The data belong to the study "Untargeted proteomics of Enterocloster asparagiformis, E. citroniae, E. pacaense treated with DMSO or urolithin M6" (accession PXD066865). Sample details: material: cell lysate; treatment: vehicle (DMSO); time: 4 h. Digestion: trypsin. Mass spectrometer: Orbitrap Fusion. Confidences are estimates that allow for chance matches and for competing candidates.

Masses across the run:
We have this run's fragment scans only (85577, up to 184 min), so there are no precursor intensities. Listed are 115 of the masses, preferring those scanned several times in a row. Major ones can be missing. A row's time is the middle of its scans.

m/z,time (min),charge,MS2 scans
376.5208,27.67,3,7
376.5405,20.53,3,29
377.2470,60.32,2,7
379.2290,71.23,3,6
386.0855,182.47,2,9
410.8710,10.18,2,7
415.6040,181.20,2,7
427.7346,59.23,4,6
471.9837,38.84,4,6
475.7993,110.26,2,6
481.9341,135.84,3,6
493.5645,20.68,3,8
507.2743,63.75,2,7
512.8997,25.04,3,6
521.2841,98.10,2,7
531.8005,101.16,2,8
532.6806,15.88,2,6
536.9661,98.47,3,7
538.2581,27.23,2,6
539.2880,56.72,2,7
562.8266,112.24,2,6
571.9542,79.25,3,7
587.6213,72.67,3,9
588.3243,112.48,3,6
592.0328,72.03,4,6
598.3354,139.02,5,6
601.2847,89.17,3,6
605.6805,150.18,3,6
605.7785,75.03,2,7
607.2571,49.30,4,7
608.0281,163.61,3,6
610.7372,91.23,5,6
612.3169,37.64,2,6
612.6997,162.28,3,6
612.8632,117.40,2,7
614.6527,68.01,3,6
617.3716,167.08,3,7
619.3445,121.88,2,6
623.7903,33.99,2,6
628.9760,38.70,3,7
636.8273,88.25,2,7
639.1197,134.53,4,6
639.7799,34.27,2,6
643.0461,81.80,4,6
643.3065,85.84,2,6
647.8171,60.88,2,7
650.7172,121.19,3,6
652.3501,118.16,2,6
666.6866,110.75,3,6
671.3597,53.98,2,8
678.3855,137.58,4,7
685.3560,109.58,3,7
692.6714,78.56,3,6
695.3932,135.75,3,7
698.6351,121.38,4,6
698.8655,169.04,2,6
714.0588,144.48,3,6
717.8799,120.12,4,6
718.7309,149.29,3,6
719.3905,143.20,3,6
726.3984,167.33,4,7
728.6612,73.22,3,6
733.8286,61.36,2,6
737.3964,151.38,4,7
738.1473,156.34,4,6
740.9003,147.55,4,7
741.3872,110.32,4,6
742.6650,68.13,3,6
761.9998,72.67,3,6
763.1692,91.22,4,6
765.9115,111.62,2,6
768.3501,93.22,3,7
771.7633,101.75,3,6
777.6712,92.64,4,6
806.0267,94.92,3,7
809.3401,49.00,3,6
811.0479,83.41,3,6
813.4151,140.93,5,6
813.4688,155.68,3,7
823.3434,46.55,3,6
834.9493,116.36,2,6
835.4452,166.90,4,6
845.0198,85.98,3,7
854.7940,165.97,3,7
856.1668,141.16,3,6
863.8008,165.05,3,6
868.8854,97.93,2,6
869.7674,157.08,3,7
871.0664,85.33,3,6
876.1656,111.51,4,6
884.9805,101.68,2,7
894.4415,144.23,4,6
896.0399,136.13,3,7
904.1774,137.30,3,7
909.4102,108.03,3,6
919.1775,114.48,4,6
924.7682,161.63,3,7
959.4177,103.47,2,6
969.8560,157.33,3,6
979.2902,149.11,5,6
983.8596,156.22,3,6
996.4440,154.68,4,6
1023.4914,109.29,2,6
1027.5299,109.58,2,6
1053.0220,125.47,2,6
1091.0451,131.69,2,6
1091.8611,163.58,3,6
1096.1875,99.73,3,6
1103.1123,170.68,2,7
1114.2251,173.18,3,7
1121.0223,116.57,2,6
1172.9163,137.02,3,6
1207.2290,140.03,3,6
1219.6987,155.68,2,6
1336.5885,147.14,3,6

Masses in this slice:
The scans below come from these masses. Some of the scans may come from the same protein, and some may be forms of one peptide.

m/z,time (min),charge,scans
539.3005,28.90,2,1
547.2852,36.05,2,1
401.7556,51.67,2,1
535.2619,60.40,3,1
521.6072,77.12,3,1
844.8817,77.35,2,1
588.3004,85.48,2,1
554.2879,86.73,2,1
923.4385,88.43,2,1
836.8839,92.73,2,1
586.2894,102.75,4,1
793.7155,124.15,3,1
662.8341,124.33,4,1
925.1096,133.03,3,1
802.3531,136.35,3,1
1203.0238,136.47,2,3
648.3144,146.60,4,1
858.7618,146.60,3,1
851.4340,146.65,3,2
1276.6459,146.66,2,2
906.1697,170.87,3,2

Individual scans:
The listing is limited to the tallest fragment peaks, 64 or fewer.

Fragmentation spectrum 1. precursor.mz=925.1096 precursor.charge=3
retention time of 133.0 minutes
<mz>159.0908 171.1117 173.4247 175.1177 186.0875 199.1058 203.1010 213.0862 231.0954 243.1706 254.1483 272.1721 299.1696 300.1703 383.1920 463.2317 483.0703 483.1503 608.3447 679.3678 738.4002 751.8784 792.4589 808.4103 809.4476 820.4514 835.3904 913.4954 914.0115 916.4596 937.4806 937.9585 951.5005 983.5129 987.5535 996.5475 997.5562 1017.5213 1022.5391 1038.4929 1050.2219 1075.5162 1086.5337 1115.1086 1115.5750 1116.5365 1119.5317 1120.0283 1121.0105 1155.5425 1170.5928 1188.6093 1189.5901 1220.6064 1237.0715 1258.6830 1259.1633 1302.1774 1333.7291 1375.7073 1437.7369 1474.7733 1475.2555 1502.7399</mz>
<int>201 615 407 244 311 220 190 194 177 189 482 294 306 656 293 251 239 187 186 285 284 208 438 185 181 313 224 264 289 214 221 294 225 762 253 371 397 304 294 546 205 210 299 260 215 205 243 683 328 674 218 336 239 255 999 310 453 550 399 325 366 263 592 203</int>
First choice: IWYAYSDEELNSILTDVGRDGNNK isolated at M+1 90%
Source protein: DNA gyrase subunit B (gyrB, C0CSZ8, [Clostridium] asparagiforme)
Fragment annotation:
y(10) 1075.5162
y(11) 1188.6093
y(14) 1502.7399
y(14)^2 751.8784
y(15)^2 808.4103
y(17)^2 937.4806
y(19)^2 1038.4929
y(20)^2 1120.0283
y(21)^2 1155.5425
y(22)^2 1237.0715
b(2) 300.1703
b(3) 463.2317
y(11)-18 1170.5928
a(2) 272.1721
immonium W 159.0908

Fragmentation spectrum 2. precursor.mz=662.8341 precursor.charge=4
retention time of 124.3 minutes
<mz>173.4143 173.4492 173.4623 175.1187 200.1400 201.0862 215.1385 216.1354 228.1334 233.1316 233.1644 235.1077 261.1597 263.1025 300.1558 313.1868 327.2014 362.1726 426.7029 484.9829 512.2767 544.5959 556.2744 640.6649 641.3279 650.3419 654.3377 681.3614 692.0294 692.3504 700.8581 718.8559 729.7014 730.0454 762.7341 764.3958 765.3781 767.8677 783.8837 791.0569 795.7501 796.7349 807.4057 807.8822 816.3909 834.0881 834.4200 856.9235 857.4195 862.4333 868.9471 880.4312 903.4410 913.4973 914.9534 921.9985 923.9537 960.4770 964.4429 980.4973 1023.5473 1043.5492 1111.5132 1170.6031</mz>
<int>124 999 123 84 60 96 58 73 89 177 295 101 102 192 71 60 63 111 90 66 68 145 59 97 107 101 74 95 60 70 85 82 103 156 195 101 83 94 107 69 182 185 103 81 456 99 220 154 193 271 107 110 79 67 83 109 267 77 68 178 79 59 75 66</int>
First choice: FLPDKEIFEETEFDYDTLKIR 90%
Source protein: DNA gyrase subunit B (gyrB, C0CSZ8, [Clostridium] asparagiforme)
Fragment annotation:
y(1) 175.1187
y(8) 1023.5473
y(8)^2 512.2767
y(9) 1170.6031
y(11)^2 700.8581
y(12)^2 765.3781
y(14)^2 903.4410
y(19)^3 796.7349
y(20)^3 834.4200
b(2) 261.1597
y(3)-17^2 200.1400
y(10)-18^2 641.3279
y(11)-17^2 692.3504
a(2) 233.1644

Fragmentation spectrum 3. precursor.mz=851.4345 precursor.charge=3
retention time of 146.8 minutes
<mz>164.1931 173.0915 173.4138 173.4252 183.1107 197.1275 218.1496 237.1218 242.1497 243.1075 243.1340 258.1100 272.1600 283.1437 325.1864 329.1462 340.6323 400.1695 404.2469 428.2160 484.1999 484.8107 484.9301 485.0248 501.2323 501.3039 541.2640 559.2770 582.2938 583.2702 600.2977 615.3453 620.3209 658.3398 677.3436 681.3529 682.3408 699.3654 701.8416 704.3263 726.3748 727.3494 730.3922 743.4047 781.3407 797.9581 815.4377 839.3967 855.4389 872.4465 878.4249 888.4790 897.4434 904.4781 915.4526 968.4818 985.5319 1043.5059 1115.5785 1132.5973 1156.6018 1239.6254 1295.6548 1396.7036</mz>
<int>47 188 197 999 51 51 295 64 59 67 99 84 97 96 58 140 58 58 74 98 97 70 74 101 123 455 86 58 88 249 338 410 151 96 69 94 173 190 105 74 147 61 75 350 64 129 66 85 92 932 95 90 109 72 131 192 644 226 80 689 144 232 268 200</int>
First choice: TAVDNVVSEQLTYFLEQNPSVAK 99%
Source protein: DNA gyrase subunit B (gyrB, C0CSZ8, [Clostridium] asparagiforme)
Fragment annotation:
y(2) 218.1496
y(4) 404.2469
y(5) 501.3039
y(6) 615.3453
y(7) 743.4047
y(8) 872.4465
y(9) 985.5319
y(10) 1132.5973
y(11) 1295.6548
y(12) 1396.7036
b(2) 173.0915
b(3) 272.1600
b(5) 501.2323
b(6) 600.2977
b(7) 699.3654
b(10) 1043.5059
y(5)-18^2 242.1497
y(7)-17 726.3748
y(8)-17^2 428.2160
y(10)-17 1115.5785
y(17)-17^2 968.4818
b(5)-17 484.1999
b(6)-18 582.2938
b(6)-17 583.2702
b(7)-18 681.3529
b(7)-17 682.3408
b(12)-18 1239.6254
int(QN) 243.1075
int(LE) 243.1340
int(EQ) 258.1100
int(VDN) 329.1462

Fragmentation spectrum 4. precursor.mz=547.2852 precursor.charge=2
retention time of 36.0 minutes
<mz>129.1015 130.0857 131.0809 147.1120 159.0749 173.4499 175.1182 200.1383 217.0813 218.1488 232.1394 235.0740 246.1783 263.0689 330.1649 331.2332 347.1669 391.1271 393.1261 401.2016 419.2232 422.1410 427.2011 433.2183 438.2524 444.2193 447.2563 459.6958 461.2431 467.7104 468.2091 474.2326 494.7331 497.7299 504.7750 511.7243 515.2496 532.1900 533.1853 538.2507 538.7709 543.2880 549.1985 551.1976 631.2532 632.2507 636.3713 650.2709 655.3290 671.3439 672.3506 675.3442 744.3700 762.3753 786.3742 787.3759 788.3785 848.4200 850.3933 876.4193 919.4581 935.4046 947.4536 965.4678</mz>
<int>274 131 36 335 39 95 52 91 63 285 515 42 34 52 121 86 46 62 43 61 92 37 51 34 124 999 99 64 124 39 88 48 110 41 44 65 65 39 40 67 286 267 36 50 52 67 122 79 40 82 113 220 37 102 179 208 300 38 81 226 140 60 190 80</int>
First choice: REFIESNAK 98%
Source protein: DNA gyrase subunit B (gyrB, C0CSZ8, [Clostridium] asparagiforme)
Fragment annotation:
y(1) 147.1120
y(2) 218.1488
y(4) 419.2232
b(3) 433.2183
b(5) 675.3442
b(6) 762.3753
b(7) 876.4193
b(8) 947.4536
b(8)^2 474.2326
y(1)-18 129.1015
y(1)-17 130.0857
y(2)-18 200.1383
b(6)-18 744.3700
a(7) 848.4200
a(8) 919.4581
parent-17^2 538.7709
int(IES) 330.1649
Likely also present: ASM[Oxidation]DQVPDGR (2+, m/z 546.24): b(2) 159.0749, y(1) 175.1182, y(2) 232.1394, y(3) 347.1669, y(4) 444.2193, y(5) 543.2880, b(5) 549.1985, y(6) 671.3439, y(7) 786.3742

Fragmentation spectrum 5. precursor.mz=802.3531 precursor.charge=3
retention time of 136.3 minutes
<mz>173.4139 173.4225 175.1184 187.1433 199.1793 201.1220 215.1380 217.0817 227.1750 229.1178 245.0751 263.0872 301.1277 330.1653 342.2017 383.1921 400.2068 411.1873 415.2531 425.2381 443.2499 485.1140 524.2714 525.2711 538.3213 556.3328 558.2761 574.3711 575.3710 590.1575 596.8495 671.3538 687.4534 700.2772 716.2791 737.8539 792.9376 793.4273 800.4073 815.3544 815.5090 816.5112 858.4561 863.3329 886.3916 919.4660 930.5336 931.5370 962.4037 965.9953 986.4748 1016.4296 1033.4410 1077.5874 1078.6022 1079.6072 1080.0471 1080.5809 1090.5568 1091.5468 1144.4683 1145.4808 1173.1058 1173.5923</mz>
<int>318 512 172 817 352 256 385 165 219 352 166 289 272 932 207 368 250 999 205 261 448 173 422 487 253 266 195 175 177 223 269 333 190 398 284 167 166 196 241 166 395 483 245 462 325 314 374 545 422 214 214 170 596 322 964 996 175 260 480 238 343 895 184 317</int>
First choice: TLDLLDEDDDVQAVYHNWDE 99%
Source protein: Probable transcriptional regulatory protein ABID13_005685 (ABID13_005685, A0A3E2VFT0, Enterocloster citroniae)
Fragment annotation:
y(2) 263.0872
y(5) 700.2772
y(6) 863.3329
y(7) 962.4037
y(8) 1033.4410
b(2) 215.1380
b(3) 330.1653
b(4) 443.2499
b(5) 556.3328
b(6) 671.3538
b(7) 800.4073
b(10) 1145.4808
y(2)-18 245.0751
y(8)-17 1016.4296
y(9)-17 1144.4683
b(4)-18 425.2381
b(5)-18 538.3213
a(2) 187.1433
a(4) 415.2531
int(LDL) 342.2017

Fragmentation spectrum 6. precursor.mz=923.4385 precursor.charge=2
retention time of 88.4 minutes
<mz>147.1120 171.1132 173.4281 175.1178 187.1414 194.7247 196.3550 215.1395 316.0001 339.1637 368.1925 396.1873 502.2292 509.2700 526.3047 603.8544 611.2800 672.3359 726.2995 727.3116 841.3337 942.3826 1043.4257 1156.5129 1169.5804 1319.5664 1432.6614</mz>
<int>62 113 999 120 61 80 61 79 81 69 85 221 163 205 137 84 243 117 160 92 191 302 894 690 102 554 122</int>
First choice: none found
Part of the spectrum fits: AVAGNLYITTDDGSYER (2+, m/z 922.94): b(2) 171.1132, y(1) 175.1178, y(5) 611.2800, y(7) 841.3337, y(8) 942.3826, y(9) 1043.4257, y(10) 1156.5129, y(11) 1319.5664, y(12) 1432.6614

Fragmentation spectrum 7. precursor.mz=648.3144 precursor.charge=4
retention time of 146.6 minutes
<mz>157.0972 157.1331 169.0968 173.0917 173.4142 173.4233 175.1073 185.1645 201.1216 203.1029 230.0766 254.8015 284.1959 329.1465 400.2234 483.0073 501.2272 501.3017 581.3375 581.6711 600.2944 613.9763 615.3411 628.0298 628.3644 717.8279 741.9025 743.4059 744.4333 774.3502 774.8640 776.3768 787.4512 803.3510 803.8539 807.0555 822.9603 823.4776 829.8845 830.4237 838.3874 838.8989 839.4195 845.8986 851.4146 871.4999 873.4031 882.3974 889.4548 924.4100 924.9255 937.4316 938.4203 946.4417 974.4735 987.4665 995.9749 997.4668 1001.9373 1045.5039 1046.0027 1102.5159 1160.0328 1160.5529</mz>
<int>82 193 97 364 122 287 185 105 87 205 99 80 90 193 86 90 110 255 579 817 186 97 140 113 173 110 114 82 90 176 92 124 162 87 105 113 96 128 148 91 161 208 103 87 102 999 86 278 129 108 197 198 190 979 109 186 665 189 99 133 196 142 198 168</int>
Compared with scan 3, the neutral mass is about 37.95 Da heavier. Shared peaks include scan 3's b(2), b(5), b(6), y(5), y(6) and y(7).
First choice: TAVDNVVSEQLTYFLEQNPSVAK plus a calcium ion in place of two protons (+37.947 Da), site not determined 90%
Source protein: DNA gyrase subunit B (gyrB, C0CSZ8, [Clostridium] asparagiforme)
Fragment annotation:
y(5) 501.3017
y(6) 615.3411
y(7) 743.4059
y(12)^2 717.8279
y(14)^2 838.3874
y(16)^2 946.4417
y(17)^2 995.9749
y(18)^2 1045.5039
y(19)^2 1102.5159
y(20)^2 1160.0328
b(2) 173.0917
b(5) 501.2272
b(6) 600.2944
y(2)-17 201.1216
y(14)-17^2 829.8845
y(16)-18^2 937.4316
y(17)-17^2 987.4665
y(18)^2 13C 1046.0027

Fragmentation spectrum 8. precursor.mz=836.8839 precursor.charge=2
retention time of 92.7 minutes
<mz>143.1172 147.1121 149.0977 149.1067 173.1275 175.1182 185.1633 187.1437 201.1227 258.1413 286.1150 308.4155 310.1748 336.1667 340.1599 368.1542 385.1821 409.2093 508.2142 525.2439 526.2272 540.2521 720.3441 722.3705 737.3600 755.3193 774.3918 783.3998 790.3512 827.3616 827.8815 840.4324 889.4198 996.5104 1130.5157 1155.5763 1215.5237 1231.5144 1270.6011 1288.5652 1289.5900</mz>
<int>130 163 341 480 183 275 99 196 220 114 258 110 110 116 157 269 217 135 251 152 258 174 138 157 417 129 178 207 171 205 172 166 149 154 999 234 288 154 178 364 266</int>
First choice: GGGNVGTPGSVSYMFDK 99%
Source protein: Probable transcriptional regulatory protein ABID13_005685 (ABID13_005685, A0A3E2VFT0, Enterocloster citroniae)
Fragment annotation:
y(1) 147.1121
y(3) 409.2093
y(4) 540.2521
y(6) 790.3512
y(7) 889.4198
y(10) 1130.5157
y(12) 1288.5652
b(4) 286.1150
b(5) 385.1821
y(12)-18 1270.6011
b(5)-17 368.1542
b(7)-18 525.2439
b(7)-17 526.2272
parent-18^2 827.8815

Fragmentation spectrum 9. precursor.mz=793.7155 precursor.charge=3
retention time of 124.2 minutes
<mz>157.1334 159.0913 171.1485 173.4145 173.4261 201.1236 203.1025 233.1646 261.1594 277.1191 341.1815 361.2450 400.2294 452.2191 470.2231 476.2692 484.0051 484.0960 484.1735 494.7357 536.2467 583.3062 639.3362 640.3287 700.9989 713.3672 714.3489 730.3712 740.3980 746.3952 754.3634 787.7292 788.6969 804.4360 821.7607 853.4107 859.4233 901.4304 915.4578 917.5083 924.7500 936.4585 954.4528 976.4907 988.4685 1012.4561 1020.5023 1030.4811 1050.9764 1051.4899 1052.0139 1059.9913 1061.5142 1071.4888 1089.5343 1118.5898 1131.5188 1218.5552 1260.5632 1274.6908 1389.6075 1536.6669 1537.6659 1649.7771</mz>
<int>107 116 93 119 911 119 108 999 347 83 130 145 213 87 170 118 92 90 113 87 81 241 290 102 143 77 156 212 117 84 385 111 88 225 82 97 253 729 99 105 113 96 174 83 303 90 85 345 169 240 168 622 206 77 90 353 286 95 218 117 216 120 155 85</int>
Against scan 2, this peptide measures about 269.18 Da lighter. The peaks in common include scan 2's b(2). Shifted by that mass: that scan's y(8) to 754.3634 (y(6) here), y(9) to 901.4304 (y(7) here).
First choice: FLPDKEIFEETEFDYDTLK 99%
Source protein: DNA gyrase subunit B (gyrB, C0CSZ8, [Clostridium] asparagiforme)
Fragment annotation:
y(3) 361.2450
y(4) 476.2692
y(5) 639.3362
y(6) 754.3634
y(7) 901.4304
y(8) 1030.4811
y(9) 1131.5188
y(10) 1260.5632
y(11) 1389.6075
y(12) 1536.6669
y(13) 1649.7771
y(17)^2 1059.9913
b(2) 261.1594
b(6) 730.3712
y(8)-18 1012.4561
y(17)-18^2 1050.9764
y(17)-17^2 1051.4899
a(2) 233.1646
int(FE) 277.1191
int(PDK) 341.1815
int(PDKE) 470.2231
int(PDKEI) 583.3062
y(12) 13C 1537.6659

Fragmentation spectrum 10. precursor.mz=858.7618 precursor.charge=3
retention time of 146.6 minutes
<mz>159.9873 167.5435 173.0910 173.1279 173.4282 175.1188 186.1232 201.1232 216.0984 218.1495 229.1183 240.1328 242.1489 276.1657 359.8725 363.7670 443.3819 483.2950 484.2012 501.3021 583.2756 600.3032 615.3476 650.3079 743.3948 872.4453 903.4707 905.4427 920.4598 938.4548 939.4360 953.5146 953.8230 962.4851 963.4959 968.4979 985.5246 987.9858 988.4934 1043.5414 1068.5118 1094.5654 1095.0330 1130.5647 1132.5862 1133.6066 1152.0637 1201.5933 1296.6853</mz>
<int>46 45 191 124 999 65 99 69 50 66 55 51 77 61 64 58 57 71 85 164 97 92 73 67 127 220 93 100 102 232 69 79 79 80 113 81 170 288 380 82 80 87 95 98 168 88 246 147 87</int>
Against scan 3, the neutral mass is about 21.98 Da heavier. The peaks in common include scan 3's b(6), y(2), y(5), y(6), y(7), y(8), y(9) and y(10).
First choice: TAVDNVVSEQLTYFLEQNPSVAK, carrying a sodium ion in place of a proton (+21.982 Da) at an undetermined site 90%
Source protein: DNA gyrase subunit B (gyrB, C0CSZ8, [Clostridium] asparagiforme)
Fragment annotation:
y(2) 218.1495
y(5) 501.3021
y(6) 615.3476
y(7) 743.3948
y(8) 872.4453
y(9) 985.5246
y(10) 1132.5862
y(16)^2 938.4548
y(17)^2 987.9858
y(19)^2 1094.5654
y(20)^2 1152.0637
y(21)^2 1201.5933
b(2) 173.0910
b(6) 600.3032
y(2)-17 201.1232
y(5)-18 483.2950
y(5)-18^2 242.1489
y(9)-17 968.4979
b(5)-17 484.2012
b(6)-17 583.2756
y(17)^2 13C 988.4934

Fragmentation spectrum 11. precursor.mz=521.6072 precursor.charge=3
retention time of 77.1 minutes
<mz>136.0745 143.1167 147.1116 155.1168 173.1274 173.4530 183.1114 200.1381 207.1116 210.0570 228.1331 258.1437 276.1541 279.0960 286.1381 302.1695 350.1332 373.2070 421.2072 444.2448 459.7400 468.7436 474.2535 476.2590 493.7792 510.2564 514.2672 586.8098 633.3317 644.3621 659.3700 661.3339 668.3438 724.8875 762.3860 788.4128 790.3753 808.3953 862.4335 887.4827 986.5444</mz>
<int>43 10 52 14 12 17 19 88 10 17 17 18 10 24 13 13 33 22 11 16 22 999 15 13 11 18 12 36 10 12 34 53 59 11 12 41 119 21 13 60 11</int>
First choice: NLYDAVVEGKTPEK 99%
Source protein: ABC-type sugar transport system substrate-binding protein (ABID13_004589, A0ABV2G3S7, Enterocloster citroniae)
Fragment annotation:
y(1) 147.1116
y(2) 276.1541
y(3) 373.2070
y(4) 474.2535
y(6) 659.3700
y(7) 788.4128
y(8) 887.4827
y(8)^2 444.2448
y(9) 986.5444
y(9)^2 493.7792
y(11)^2 586.8098
y(12)^2 668.3438
y(13)^2 724.8875
b(2) 228.1331
y(2)-18 258.1437
a(2) 200.1381
int(DAV) 286.1381
int(YDA) 350.1332
immonium Y 136.0745

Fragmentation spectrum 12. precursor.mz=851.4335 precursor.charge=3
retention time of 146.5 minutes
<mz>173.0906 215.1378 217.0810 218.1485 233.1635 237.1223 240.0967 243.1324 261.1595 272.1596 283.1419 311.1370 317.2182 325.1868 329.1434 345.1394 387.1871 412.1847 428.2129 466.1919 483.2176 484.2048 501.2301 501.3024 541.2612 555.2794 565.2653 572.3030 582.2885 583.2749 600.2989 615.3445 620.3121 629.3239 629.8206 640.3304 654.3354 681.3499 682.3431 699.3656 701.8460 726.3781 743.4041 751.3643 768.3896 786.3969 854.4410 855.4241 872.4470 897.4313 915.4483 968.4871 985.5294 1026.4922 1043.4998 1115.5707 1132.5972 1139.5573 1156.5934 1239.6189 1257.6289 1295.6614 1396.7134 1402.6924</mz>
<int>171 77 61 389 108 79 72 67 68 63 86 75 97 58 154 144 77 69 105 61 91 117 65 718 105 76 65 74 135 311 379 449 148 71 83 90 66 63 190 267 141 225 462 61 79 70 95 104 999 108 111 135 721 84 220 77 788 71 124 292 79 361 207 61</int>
Same precursor as scan 3 and at about the same time. The peaks in common include scan 3's y(5), y(6), y(7), y(8), y(9), y(10), y(11) and y(12).
First choice: TAVDNVVSEQLTYFLEQNPSVAK 99%
Source protein: DNA gyrase subunit B (gyrB, C0CSZ8, [Clostridium] asparagiforme)
Fragment annotation:
y(2) 218.1485
y(3) 317.2182
y(5) 501.3024
y(6) 615.3445
y(7) 743.4041
y(8) 872.4470
y(9) 985.5294
y(10) 1132.5972
y(11) 1295.6614
y(12) 1396.7134
b(2) 173.0906
b(3) 272.1596
b(4) 387.1871
b(5) 501.2301
b(6) 600.2989
b(7) 699.3656
b(8) 786.3969
b(9) 915.4483
b(10) 1043.4998
b(11) 1156.5934
b(12) 1257.6289
y(7)-17 726.3781
y(8)-18 854.4410
y(8)-17 855.4241
y(8)-17^2 428.2129
y(10)-17 1115.5707
b(5)-18 483.2176
b(5)-17 484.2048
b(6)-18 582.2885
b(6)-17 583.2749
b(7)-18 681.3499
b(7)-17 682.3431
b(8)-18 768.3896
b(9)-18 897.4313
b(11)-17 1139.5573
b(12)-18 1239.6189
b(13)-18 1402.6924
a(6) 572.3030
int(LT) 215.1378
int(SE) 217.0810
int(FL-28) 233.1635
int(LE) 243.1324
int(FL) 261.1595
int(YF-28) 283.1419
int(YF) 311.1370
int(VDN) 329.1434
int(SEQ) 345.1394
int(TYF) 412.1847

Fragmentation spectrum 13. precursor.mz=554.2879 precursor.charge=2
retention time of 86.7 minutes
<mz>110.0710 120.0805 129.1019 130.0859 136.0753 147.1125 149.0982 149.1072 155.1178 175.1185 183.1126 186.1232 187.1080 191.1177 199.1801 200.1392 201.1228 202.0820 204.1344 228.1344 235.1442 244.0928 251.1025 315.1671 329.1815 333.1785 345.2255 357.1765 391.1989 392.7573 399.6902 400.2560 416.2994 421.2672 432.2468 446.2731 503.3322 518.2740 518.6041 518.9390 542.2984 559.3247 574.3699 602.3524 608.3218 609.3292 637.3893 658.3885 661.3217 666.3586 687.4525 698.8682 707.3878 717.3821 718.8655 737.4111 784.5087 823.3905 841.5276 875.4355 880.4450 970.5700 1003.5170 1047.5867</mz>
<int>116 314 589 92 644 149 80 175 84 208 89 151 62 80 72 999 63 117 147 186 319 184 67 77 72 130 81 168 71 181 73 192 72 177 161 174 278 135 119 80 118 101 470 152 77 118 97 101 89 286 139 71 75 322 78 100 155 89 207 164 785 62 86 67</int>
Relative to scan 11, the neutral mass is about 455.24 Da lighter. The peaks in common include that scan's b(2) and y(1). Shifted by that mass: that scan's y(6) to 204.1344 (y(2) here), y(7) to 333.1785 (y(3) here), y(8) to 432.2468 (y(4) here).
First choice: NLYDAVVEGK 99%
Source protein: ABC-type sugar transport system substrate-binding protein (ABID13_004589, A0ABV2G3S7, Enterocloster citroniae)
Fragment annotation:
y(1) 147.1125
y(2) 204.1344
y(3) 333.1785
y(4) 432.2468
y(6) 602.3524
y(7) 717.3821
y(8) 880.4450
b(2) 228.1344
b(3) 391.1989
y(1)-18 129.1019
y(1)-17 130.0859
y(2)-17 187.1080
y(3)-18 315.1671
a(2) 200.1392
immonium Y 136.0753
Likely also present: GKDQIFEGPLASLKR (3+, m/z 553.65): y(1) 175.1185, b(2) 186.1232, y(3) 416.2994, y(4) 503.3322, b(5) 542.2984, y(5) 574.3699, y(6) 687.4525, y(7) 784.5087, y(8) 841.5276, y(9) 970.5700

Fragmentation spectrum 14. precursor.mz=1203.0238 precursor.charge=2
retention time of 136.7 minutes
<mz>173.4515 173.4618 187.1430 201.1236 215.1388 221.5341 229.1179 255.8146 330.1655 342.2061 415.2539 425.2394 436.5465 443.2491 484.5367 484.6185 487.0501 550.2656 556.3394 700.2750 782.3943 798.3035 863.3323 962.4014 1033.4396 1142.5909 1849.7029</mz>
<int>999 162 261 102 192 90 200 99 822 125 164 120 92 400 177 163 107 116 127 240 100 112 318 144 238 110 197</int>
Same neutral mass as scan 5, in a different charge state and at about the same time. Shared peaks include scan 5's b(2), b(3), b(4), b(5), y(5), y(6), y(7) and y(8).
First choice: TLDLLDEDDDVQAVYHNWDE 90%
Source protein: Probable transcriptional regulatory protein ABID13_005685 (ABID13_005685, A0A3E2VFT0, Enterocloster citroniae)
Fragment annotation:
y(5) 700.2750
y(6) 863.3323
y(7) 962.4014
y(8) 1033.4396
y(15) 1849.7029
b(2) 215.1388
b(3) 330.1655
b(4) 443.2491
b(5) 556.3394
b(4)-18 425.2394
b(7)-18 782.3943
a(2) 187.1430
a(4) 415.2539
int(LD-28) 201.1236
int(LD) 229.1179

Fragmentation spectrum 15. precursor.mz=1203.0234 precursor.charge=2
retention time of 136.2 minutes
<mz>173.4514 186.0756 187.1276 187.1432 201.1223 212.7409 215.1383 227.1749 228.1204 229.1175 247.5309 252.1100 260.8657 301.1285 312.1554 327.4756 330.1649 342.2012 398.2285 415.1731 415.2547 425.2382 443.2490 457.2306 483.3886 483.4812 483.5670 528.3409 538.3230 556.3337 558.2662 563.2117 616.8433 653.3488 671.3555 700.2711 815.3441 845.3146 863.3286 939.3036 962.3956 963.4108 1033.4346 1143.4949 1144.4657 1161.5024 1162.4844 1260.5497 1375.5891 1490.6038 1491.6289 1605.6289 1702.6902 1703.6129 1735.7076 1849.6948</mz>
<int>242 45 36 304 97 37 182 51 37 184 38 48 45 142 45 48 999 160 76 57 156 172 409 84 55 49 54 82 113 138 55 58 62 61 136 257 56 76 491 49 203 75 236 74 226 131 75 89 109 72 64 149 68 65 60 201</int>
The same precursor as scan 14. The peaks in common include that scan's b(3), b(4), b(5), y(5), y(6), y(7), y(8) and y(15).
First choice: TLDLLDEDDDVQAVYHNWDE 99%
Source protein: Probable transcriptional regulatory protein ABID13_005685 (ABID13_005685, A0A3E2VFT0, Enterocloster citroniae)
Fragment annotation:
y(4) 563.2117
y(5) 700.2711
y(6) 863.3286
y(7) 962.3956
y(8) 1033.4346
y(9) 1161.5024
y(10) 1260.5497
y(11) 1375.5891
y(12) 1490.6038
y(13) 1605.6289
y(15) 1849.6948
b(2) 215.1383
b(3) 330.1649
b(4) 443.2490
b(5) 556.3337
b(6) 671.3555
y(6)-18 845.3146
y(9)-18 1143.4949
y(9)-17 1144.4657
b(3)-18 312.1554
b(4)-18 425.2382
b(5)-18 538.3230
b(6)-18 653.3488
a(2) 187.1432
a(4) 415.2547
a(5) 528.3409
int(LD-28) 201.1223
int(LL) 227.1749
int(LD) 229.1175
int(HN) 252.1100
int(YH) 301.1285
int(LDL) 342.2012
int(YHN) 415.1731
int(DLLD) 457.2306

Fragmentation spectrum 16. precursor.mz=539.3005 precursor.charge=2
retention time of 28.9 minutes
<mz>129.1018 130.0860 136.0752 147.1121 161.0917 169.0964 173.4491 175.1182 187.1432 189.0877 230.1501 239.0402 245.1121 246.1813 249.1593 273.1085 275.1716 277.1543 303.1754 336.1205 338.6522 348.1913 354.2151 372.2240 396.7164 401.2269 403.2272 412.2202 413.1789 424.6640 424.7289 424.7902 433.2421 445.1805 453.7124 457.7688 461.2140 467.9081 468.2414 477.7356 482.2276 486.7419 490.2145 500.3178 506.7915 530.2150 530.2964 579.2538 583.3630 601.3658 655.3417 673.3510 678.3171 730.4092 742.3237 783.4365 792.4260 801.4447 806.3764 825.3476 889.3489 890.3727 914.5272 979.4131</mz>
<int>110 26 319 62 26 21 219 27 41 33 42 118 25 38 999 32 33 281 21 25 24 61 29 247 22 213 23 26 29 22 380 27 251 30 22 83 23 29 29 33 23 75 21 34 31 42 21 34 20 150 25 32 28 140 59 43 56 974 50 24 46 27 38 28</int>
First choice: YIAETKPGAK 99%
Source protein: ABC-type sugar transport system substrate-binding protein (ABID13_004589, A0ABV2G3S7, Enterocloster citroniae)
Fragment annotation:
y(1) 147.1121
y(3) 275.1716
y(4) 372.2240
y(5) 500.3178
y(6) 601.3658
y(7) 730.4092
y(8) 801.4447
y(8)^2 401.2269
y(9) 914.5272
y(9)^2 457.7688
b(2) 277.1543
b(3) 348.1913
y(1)-18 129.1018
y(1)-17 130.0860
y(4)-18 354.2151
y(8)-18 783.4365
a(2) 249.1593
parent-18^2 530.2964
int(TK) 230.1501
immonium Y 136.0752

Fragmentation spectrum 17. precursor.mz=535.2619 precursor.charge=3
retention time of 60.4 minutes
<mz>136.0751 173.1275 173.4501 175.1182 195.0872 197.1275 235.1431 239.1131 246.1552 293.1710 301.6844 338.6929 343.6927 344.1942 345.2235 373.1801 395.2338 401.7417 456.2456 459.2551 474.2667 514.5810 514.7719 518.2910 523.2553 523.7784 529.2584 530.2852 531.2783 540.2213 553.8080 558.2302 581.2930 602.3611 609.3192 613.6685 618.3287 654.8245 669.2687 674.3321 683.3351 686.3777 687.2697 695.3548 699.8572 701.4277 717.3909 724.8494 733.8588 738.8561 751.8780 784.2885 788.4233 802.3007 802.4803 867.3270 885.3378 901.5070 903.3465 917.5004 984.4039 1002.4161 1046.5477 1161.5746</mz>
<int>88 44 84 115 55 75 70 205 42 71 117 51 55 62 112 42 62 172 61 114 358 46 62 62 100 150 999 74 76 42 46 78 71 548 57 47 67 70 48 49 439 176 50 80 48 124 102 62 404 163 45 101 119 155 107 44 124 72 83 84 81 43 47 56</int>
First choice: HTGFDEDTVKEVAR 99%
Source protein: Uridylate kinase (pyrH, C0D0F5, [Clostridium] asparagiforme)
Fragment annotation:
y(1) 175.1182
y(2) 246.1552
y(3) 345.2235
y(4) 474.2667
y(5) 602.3611
y(5)^2 301.6844
y(6) 701.4277
y(7) 802.4803
y(7)^2 401.7417
y(8) 917.5004
y(8)^2 459.2551
y(9) 1046.5477
y(9)^2 523.7784
y(10) 1161.5746
y(10)^2 581.2930
y(11)^2 654.8245
y(12)^2 683.3351
y(13)^2 733.8588
b(2) 239.1131
b(5) 558.2302
b(6) 687.2697
b(7) 802.3007
b(8) 903.3465
b(9) 1002.4161
y(5)-17^2 293.1710
y(9)-18^2 514.7719
y(12)-18^2 674.3321
y(13)-18^2 724.8494
b(5)-18 540.2213
b(6)-18 669.2687
b(7)-18 784.2885
b(8)-18 885.3378
b(9)-18 984.4039
parent-18^3 529.2584

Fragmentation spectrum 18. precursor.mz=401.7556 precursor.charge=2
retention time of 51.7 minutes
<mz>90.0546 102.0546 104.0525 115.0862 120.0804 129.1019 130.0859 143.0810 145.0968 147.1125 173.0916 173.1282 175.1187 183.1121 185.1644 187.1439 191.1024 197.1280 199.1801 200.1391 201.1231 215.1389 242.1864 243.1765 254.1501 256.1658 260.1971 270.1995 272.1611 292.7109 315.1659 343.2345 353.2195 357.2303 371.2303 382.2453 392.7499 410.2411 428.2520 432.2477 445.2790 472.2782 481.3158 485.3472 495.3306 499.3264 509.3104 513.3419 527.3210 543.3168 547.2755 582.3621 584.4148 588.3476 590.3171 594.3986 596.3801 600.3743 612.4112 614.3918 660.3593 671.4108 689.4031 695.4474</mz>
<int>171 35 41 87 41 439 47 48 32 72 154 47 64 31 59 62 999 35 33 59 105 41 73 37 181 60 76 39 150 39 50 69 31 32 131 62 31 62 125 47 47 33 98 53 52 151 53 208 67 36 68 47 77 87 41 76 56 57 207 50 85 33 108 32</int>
First choice: IKGTIVTA 65%
Source protein: Uridylate kinase (pyrH, C0D0F5, [Clostridium] asparagiforme), if the peptide is right
Fragment annotation:
y(1) 90.0546
y(2) 191.1024
b(2) 242.1864
b(5) 513.3419
b(6) 612.4112
b(7)^2 357.2303
y(2)-18 173.0916
y(3)-18 272.1611
y(6)-18 543.3168
y(7)-18 671.4108
b(4)-18 382.2453
b(5)-18 495.3306
b(6)-18 594.3986
b(7)-18 695.4474
a(5) 485.3472
a(6) 584.4148
parent-18^2 392.7499
int(GTIV) 371.2303

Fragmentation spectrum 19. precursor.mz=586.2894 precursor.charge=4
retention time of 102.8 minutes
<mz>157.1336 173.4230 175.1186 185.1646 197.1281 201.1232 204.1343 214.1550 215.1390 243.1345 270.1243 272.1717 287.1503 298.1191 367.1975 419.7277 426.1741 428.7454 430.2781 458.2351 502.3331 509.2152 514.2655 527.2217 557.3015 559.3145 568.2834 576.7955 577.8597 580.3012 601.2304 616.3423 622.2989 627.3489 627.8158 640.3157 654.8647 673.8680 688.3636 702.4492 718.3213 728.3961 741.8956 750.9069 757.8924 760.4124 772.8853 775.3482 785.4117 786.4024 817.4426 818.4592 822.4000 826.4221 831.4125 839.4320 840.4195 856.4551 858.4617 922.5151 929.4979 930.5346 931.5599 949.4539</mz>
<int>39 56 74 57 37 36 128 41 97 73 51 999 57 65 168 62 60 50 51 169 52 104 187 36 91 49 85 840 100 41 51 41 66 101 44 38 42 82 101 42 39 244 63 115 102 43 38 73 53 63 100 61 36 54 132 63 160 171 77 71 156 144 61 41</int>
First choice: not identified

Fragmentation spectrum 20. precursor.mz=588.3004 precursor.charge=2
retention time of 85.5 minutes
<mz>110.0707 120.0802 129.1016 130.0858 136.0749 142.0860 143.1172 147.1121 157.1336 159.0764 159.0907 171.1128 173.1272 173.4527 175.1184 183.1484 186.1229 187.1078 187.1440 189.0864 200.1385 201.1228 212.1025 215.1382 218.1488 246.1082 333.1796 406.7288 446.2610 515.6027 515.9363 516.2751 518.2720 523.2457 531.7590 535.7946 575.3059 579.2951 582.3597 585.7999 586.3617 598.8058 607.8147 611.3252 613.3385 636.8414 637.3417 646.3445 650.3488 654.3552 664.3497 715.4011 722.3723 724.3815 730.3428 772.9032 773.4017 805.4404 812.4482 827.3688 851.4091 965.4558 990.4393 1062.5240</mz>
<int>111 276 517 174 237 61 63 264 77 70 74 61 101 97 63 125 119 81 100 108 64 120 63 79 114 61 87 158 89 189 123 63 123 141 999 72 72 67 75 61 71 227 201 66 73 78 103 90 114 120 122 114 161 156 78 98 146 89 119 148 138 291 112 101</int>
First choice: LPNEFELGEK 99%
Source protein: DNA-binding FadR family transcriptional regulator (ABID13_001663, A0A3E2VE42, Enterocloster citroniae)
Fragment annotation:
y(1) 147.1121
y(3) 333.1796
y(4) 446.2610
y(5) 575.3059
y(6) 722.3723
y(7) 851.4091
y(8) 965.4558
y(9) 1062.5240
y(9)^2 531.7590
b(6) 730.3428
y(1)-18 129.1016
y(1)-17 130.0858
y(9)-17^2 523.2457
a(2) 183.1484
parent-18^2 579.2951
immonium F 120.0802

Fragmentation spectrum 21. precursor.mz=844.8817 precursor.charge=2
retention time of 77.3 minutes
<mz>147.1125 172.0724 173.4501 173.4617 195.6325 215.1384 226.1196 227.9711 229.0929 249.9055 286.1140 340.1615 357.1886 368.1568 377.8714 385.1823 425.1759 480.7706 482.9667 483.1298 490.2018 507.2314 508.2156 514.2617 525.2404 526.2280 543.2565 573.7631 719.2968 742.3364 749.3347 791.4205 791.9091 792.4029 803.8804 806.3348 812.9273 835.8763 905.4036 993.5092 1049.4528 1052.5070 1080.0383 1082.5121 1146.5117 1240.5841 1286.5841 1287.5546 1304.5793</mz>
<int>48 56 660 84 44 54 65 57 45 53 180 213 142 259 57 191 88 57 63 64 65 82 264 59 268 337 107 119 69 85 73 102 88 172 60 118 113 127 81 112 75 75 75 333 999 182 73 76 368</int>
Relative to scan 8, this peptide measures about 16.00 Da heavier. The peaks in common include that scan's b(4), b(5) and y(1). Moved by the same mass: that scan's y(6) to 806.3348, y(7) to 905.4036, y(10) to 1146.5117, y(12) to 1304.5793.
First choice: GGGNVGTPGSVSYM[Oxidation]FDK 99%
Source protein: Probable transcriptional regulatory protein ABID13_005685 (ABID13_005685, A0A3E2VFT0, Enterocloster citroniae)
Fragment annotation:
y(1) 147.1125
y(5) 719.2968
y(6) 806.3348
y(7) 905.4036
y(9) 1049.4528
y(9)^2 525.2404
y(10) 1146.5117
y(10)^2 573.7631
y(12) 1304.5793
b(3) 172.0724
b(4) 286.1140
b(5) 385.1823
b(7) 543.2565
y(6)-64 742.3364
y(10)-64 1082.5121
y(12)-64 1240.5841
y(12)-18 1286.5841
y(12)-17 1287.5546
b(5)-17 368.1568
b(6)-17 425.1759
b(7)-17 526.2280
a(5) 357.1886
parent-18^2 835.8763
int(GGN) 229.0929

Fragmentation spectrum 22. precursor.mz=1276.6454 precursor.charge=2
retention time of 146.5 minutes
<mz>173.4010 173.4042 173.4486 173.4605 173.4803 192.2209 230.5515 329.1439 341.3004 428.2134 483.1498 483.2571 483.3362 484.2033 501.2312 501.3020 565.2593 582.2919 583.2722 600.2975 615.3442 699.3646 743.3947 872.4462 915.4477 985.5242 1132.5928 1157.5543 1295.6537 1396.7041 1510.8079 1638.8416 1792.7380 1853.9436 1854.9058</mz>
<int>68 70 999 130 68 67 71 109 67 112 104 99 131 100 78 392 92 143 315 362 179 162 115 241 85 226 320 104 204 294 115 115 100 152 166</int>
The same neutral mass as scan 12, in a different charge state and at about the same time. Recurring here: that scan's y(5), y(6), y(7), y(8), y(9), y(10), y(11) and y(12).
First choice: TAVDNVVSEQLTYFLEQNPSVAK 99%
Source protein: DNA gyrase subunit B (gyrB, C0CSZ8, [Clostridium] asparagiforme)
Fragment annotation:
y(5) 501.3020
y(6) 615.3442
y(7) 743.3947
y(8) 872.4462
y(9) 985.5242
y(10) 1132.5928
y(11) 1295.6537
y(12) 1396.7041
y(16) 1853.9436
b(5) 501.2312
b(6) 600.2975
b(7) 699.3646
b(9) 915.4477
b(5)-17 484.2033
b(6)-18 582.2919
b(6)-17 583.2722
int(VDN) 329.1439
int(VDNV) 428.2134

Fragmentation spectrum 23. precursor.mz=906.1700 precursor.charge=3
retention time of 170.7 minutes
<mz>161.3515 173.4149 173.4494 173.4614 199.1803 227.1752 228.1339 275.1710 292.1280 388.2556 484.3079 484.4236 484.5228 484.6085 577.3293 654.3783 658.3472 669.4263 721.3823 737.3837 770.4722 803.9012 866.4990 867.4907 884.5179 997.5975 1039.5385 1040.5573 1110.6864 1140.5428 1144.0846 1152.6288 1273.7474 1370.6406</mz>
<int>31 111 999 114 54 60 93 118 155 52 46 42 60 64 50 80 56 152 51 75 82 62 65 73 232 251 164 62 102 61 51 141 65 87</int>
First choice: LLAEQVQEQIYQYILNTPIAIGAK 99%
Source protein: DNA-binding FadR family transcriptional regulator (ABID13_001663, A0A3E2VE42, Enterocloster citroniae)
Fragment annotation:
y(3) 275.1710
y(4) 388.2556
y(7) 669.4263
y(8) 770.4722
y(9) 884.5179
y(10) 997.5975
y(11) 1110.6864
y(12) 1273.7474
b(2) 227.1752
b(6) 654.3783
b(9) 1039.5385
b(10) 1152.6288
y(9)-18 866.4990
y(9)-17 867.4907
a(2) 199.1803
int(QV) 228.1339
int(YQ) 292.1280

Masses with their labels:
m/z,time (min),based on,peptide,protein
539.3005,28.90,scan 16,YIAETKPGAK,ABC-type sugar transport system substrate-binding protein (A0ABV2G3S7)
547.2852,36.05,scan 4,REFIESNAK,gyrB
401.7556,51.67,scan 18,IKGTIVTA (uncertain),"pyrH, if the peptide is right"
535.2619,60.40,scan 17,HTGFDEDTVKEVAR,pyrH
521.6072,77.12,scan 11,NLYDAVVEGKTPEK,ABC-type sugar transport system substrate-binding protein (A0ABV2G3S7)
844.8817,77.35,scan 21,GGGNVGTPGSVSYM[Oxidation]FDK,Probable transcriptional regulatory protein ABID13_005685 (A0A3E2VFT0)
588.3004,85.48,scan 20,LPNEFELGEK,DNA-binding FadR family transcriptional regulator (A0A3E2VE42)
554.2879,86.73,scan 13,NLYDAVVEGK,ABC-type sugar transport system substrate-binding protein (A0ABV2G3S7)
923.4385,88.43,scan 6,no label,-
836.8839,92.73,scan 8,GGGNVGTPGSVSYMFDK,Probable transcriptional regulatory protein ABID13_005685 (A0A3E2VFT0)
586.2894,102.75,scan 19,no label,-
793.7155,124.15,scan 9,FLPDKEIFEETEFDYDTLK,gyrB
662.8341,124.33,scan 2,FLPDKEIFEETEFDYDTLKIR,gyrB
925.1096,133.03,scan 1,IWYAYSDEELNSILTDVGRDGNNK isolated at M+1,gyrB
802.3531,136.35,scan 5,TLDLLDEDDDVQAVYHNWDE,Probable transcriptional regulatory protein ABID13_005685 (A0A3E2VFT0)
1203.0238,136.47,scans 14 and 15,TLDLLDEDDDVQAVYHNWDE,Probable transcriptional regulatory protein ABID13_005685 (A0A3E2VFT0)
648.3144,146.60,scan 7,TAVDNVVSEQLTYFLEQNPSVAK with a calcium ion in place of two protons (+37.947 Da); the site is not settled,gyrB
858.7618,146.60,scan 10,"TAVDNVVSEQLTYFLEQNPSVAK plus a sodium ion in place of a proton (+21.982 Da), site not determined",gyrB
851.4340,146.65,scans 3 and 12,TAVDNVVSEQLTYFLEQNPSVAK,gyrB
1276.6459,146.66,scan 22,TAVDNVVSEQLTYFLEQNPSVAK,gyrB
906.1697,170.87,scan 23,LLAEQVQEQIYQYILNTPIAIGAK,DNA-binding FadR family transcriptional regulator (A0A3E2VE42)

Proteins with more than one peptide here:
- Scans 1, 2, 3, 4, 7, 9, 10, 12 and 22: 5 peptides of DNA gyrase subunit B (gyrB, C0CSZ8, [Clostridium] asparagiforme). These scans cover residues 170-190, 349-371, 544-567 and 623-631 of its 638 residues.
- Scans 5, 8, 14, 15 and 21: 2 peptides of Probable transcriptional regulatory protein ABID13_005685 (ABID13_005685, A0A3E2VFT0, Enterocloster citroniae). These scans cover residues 120-136 and 223-242 of its 242 residues.
- Scans 11, 13 and 16: 3 peptides of ABC-type sugar transport system substrate-binding protein (ABID13_004589, A0ABV2G3S7, Enterocloster citroniae). These scans cover residues 188-197 and 321-334 of its 367 residues.
- Scans 20 and 23: 2 peptides of DNA-binding FadR family transcriptional regulator (ABID13_001663, A0A3E2VE42, Enterocloster citroniae). These scans cover residues 11-44 of its 231 residues.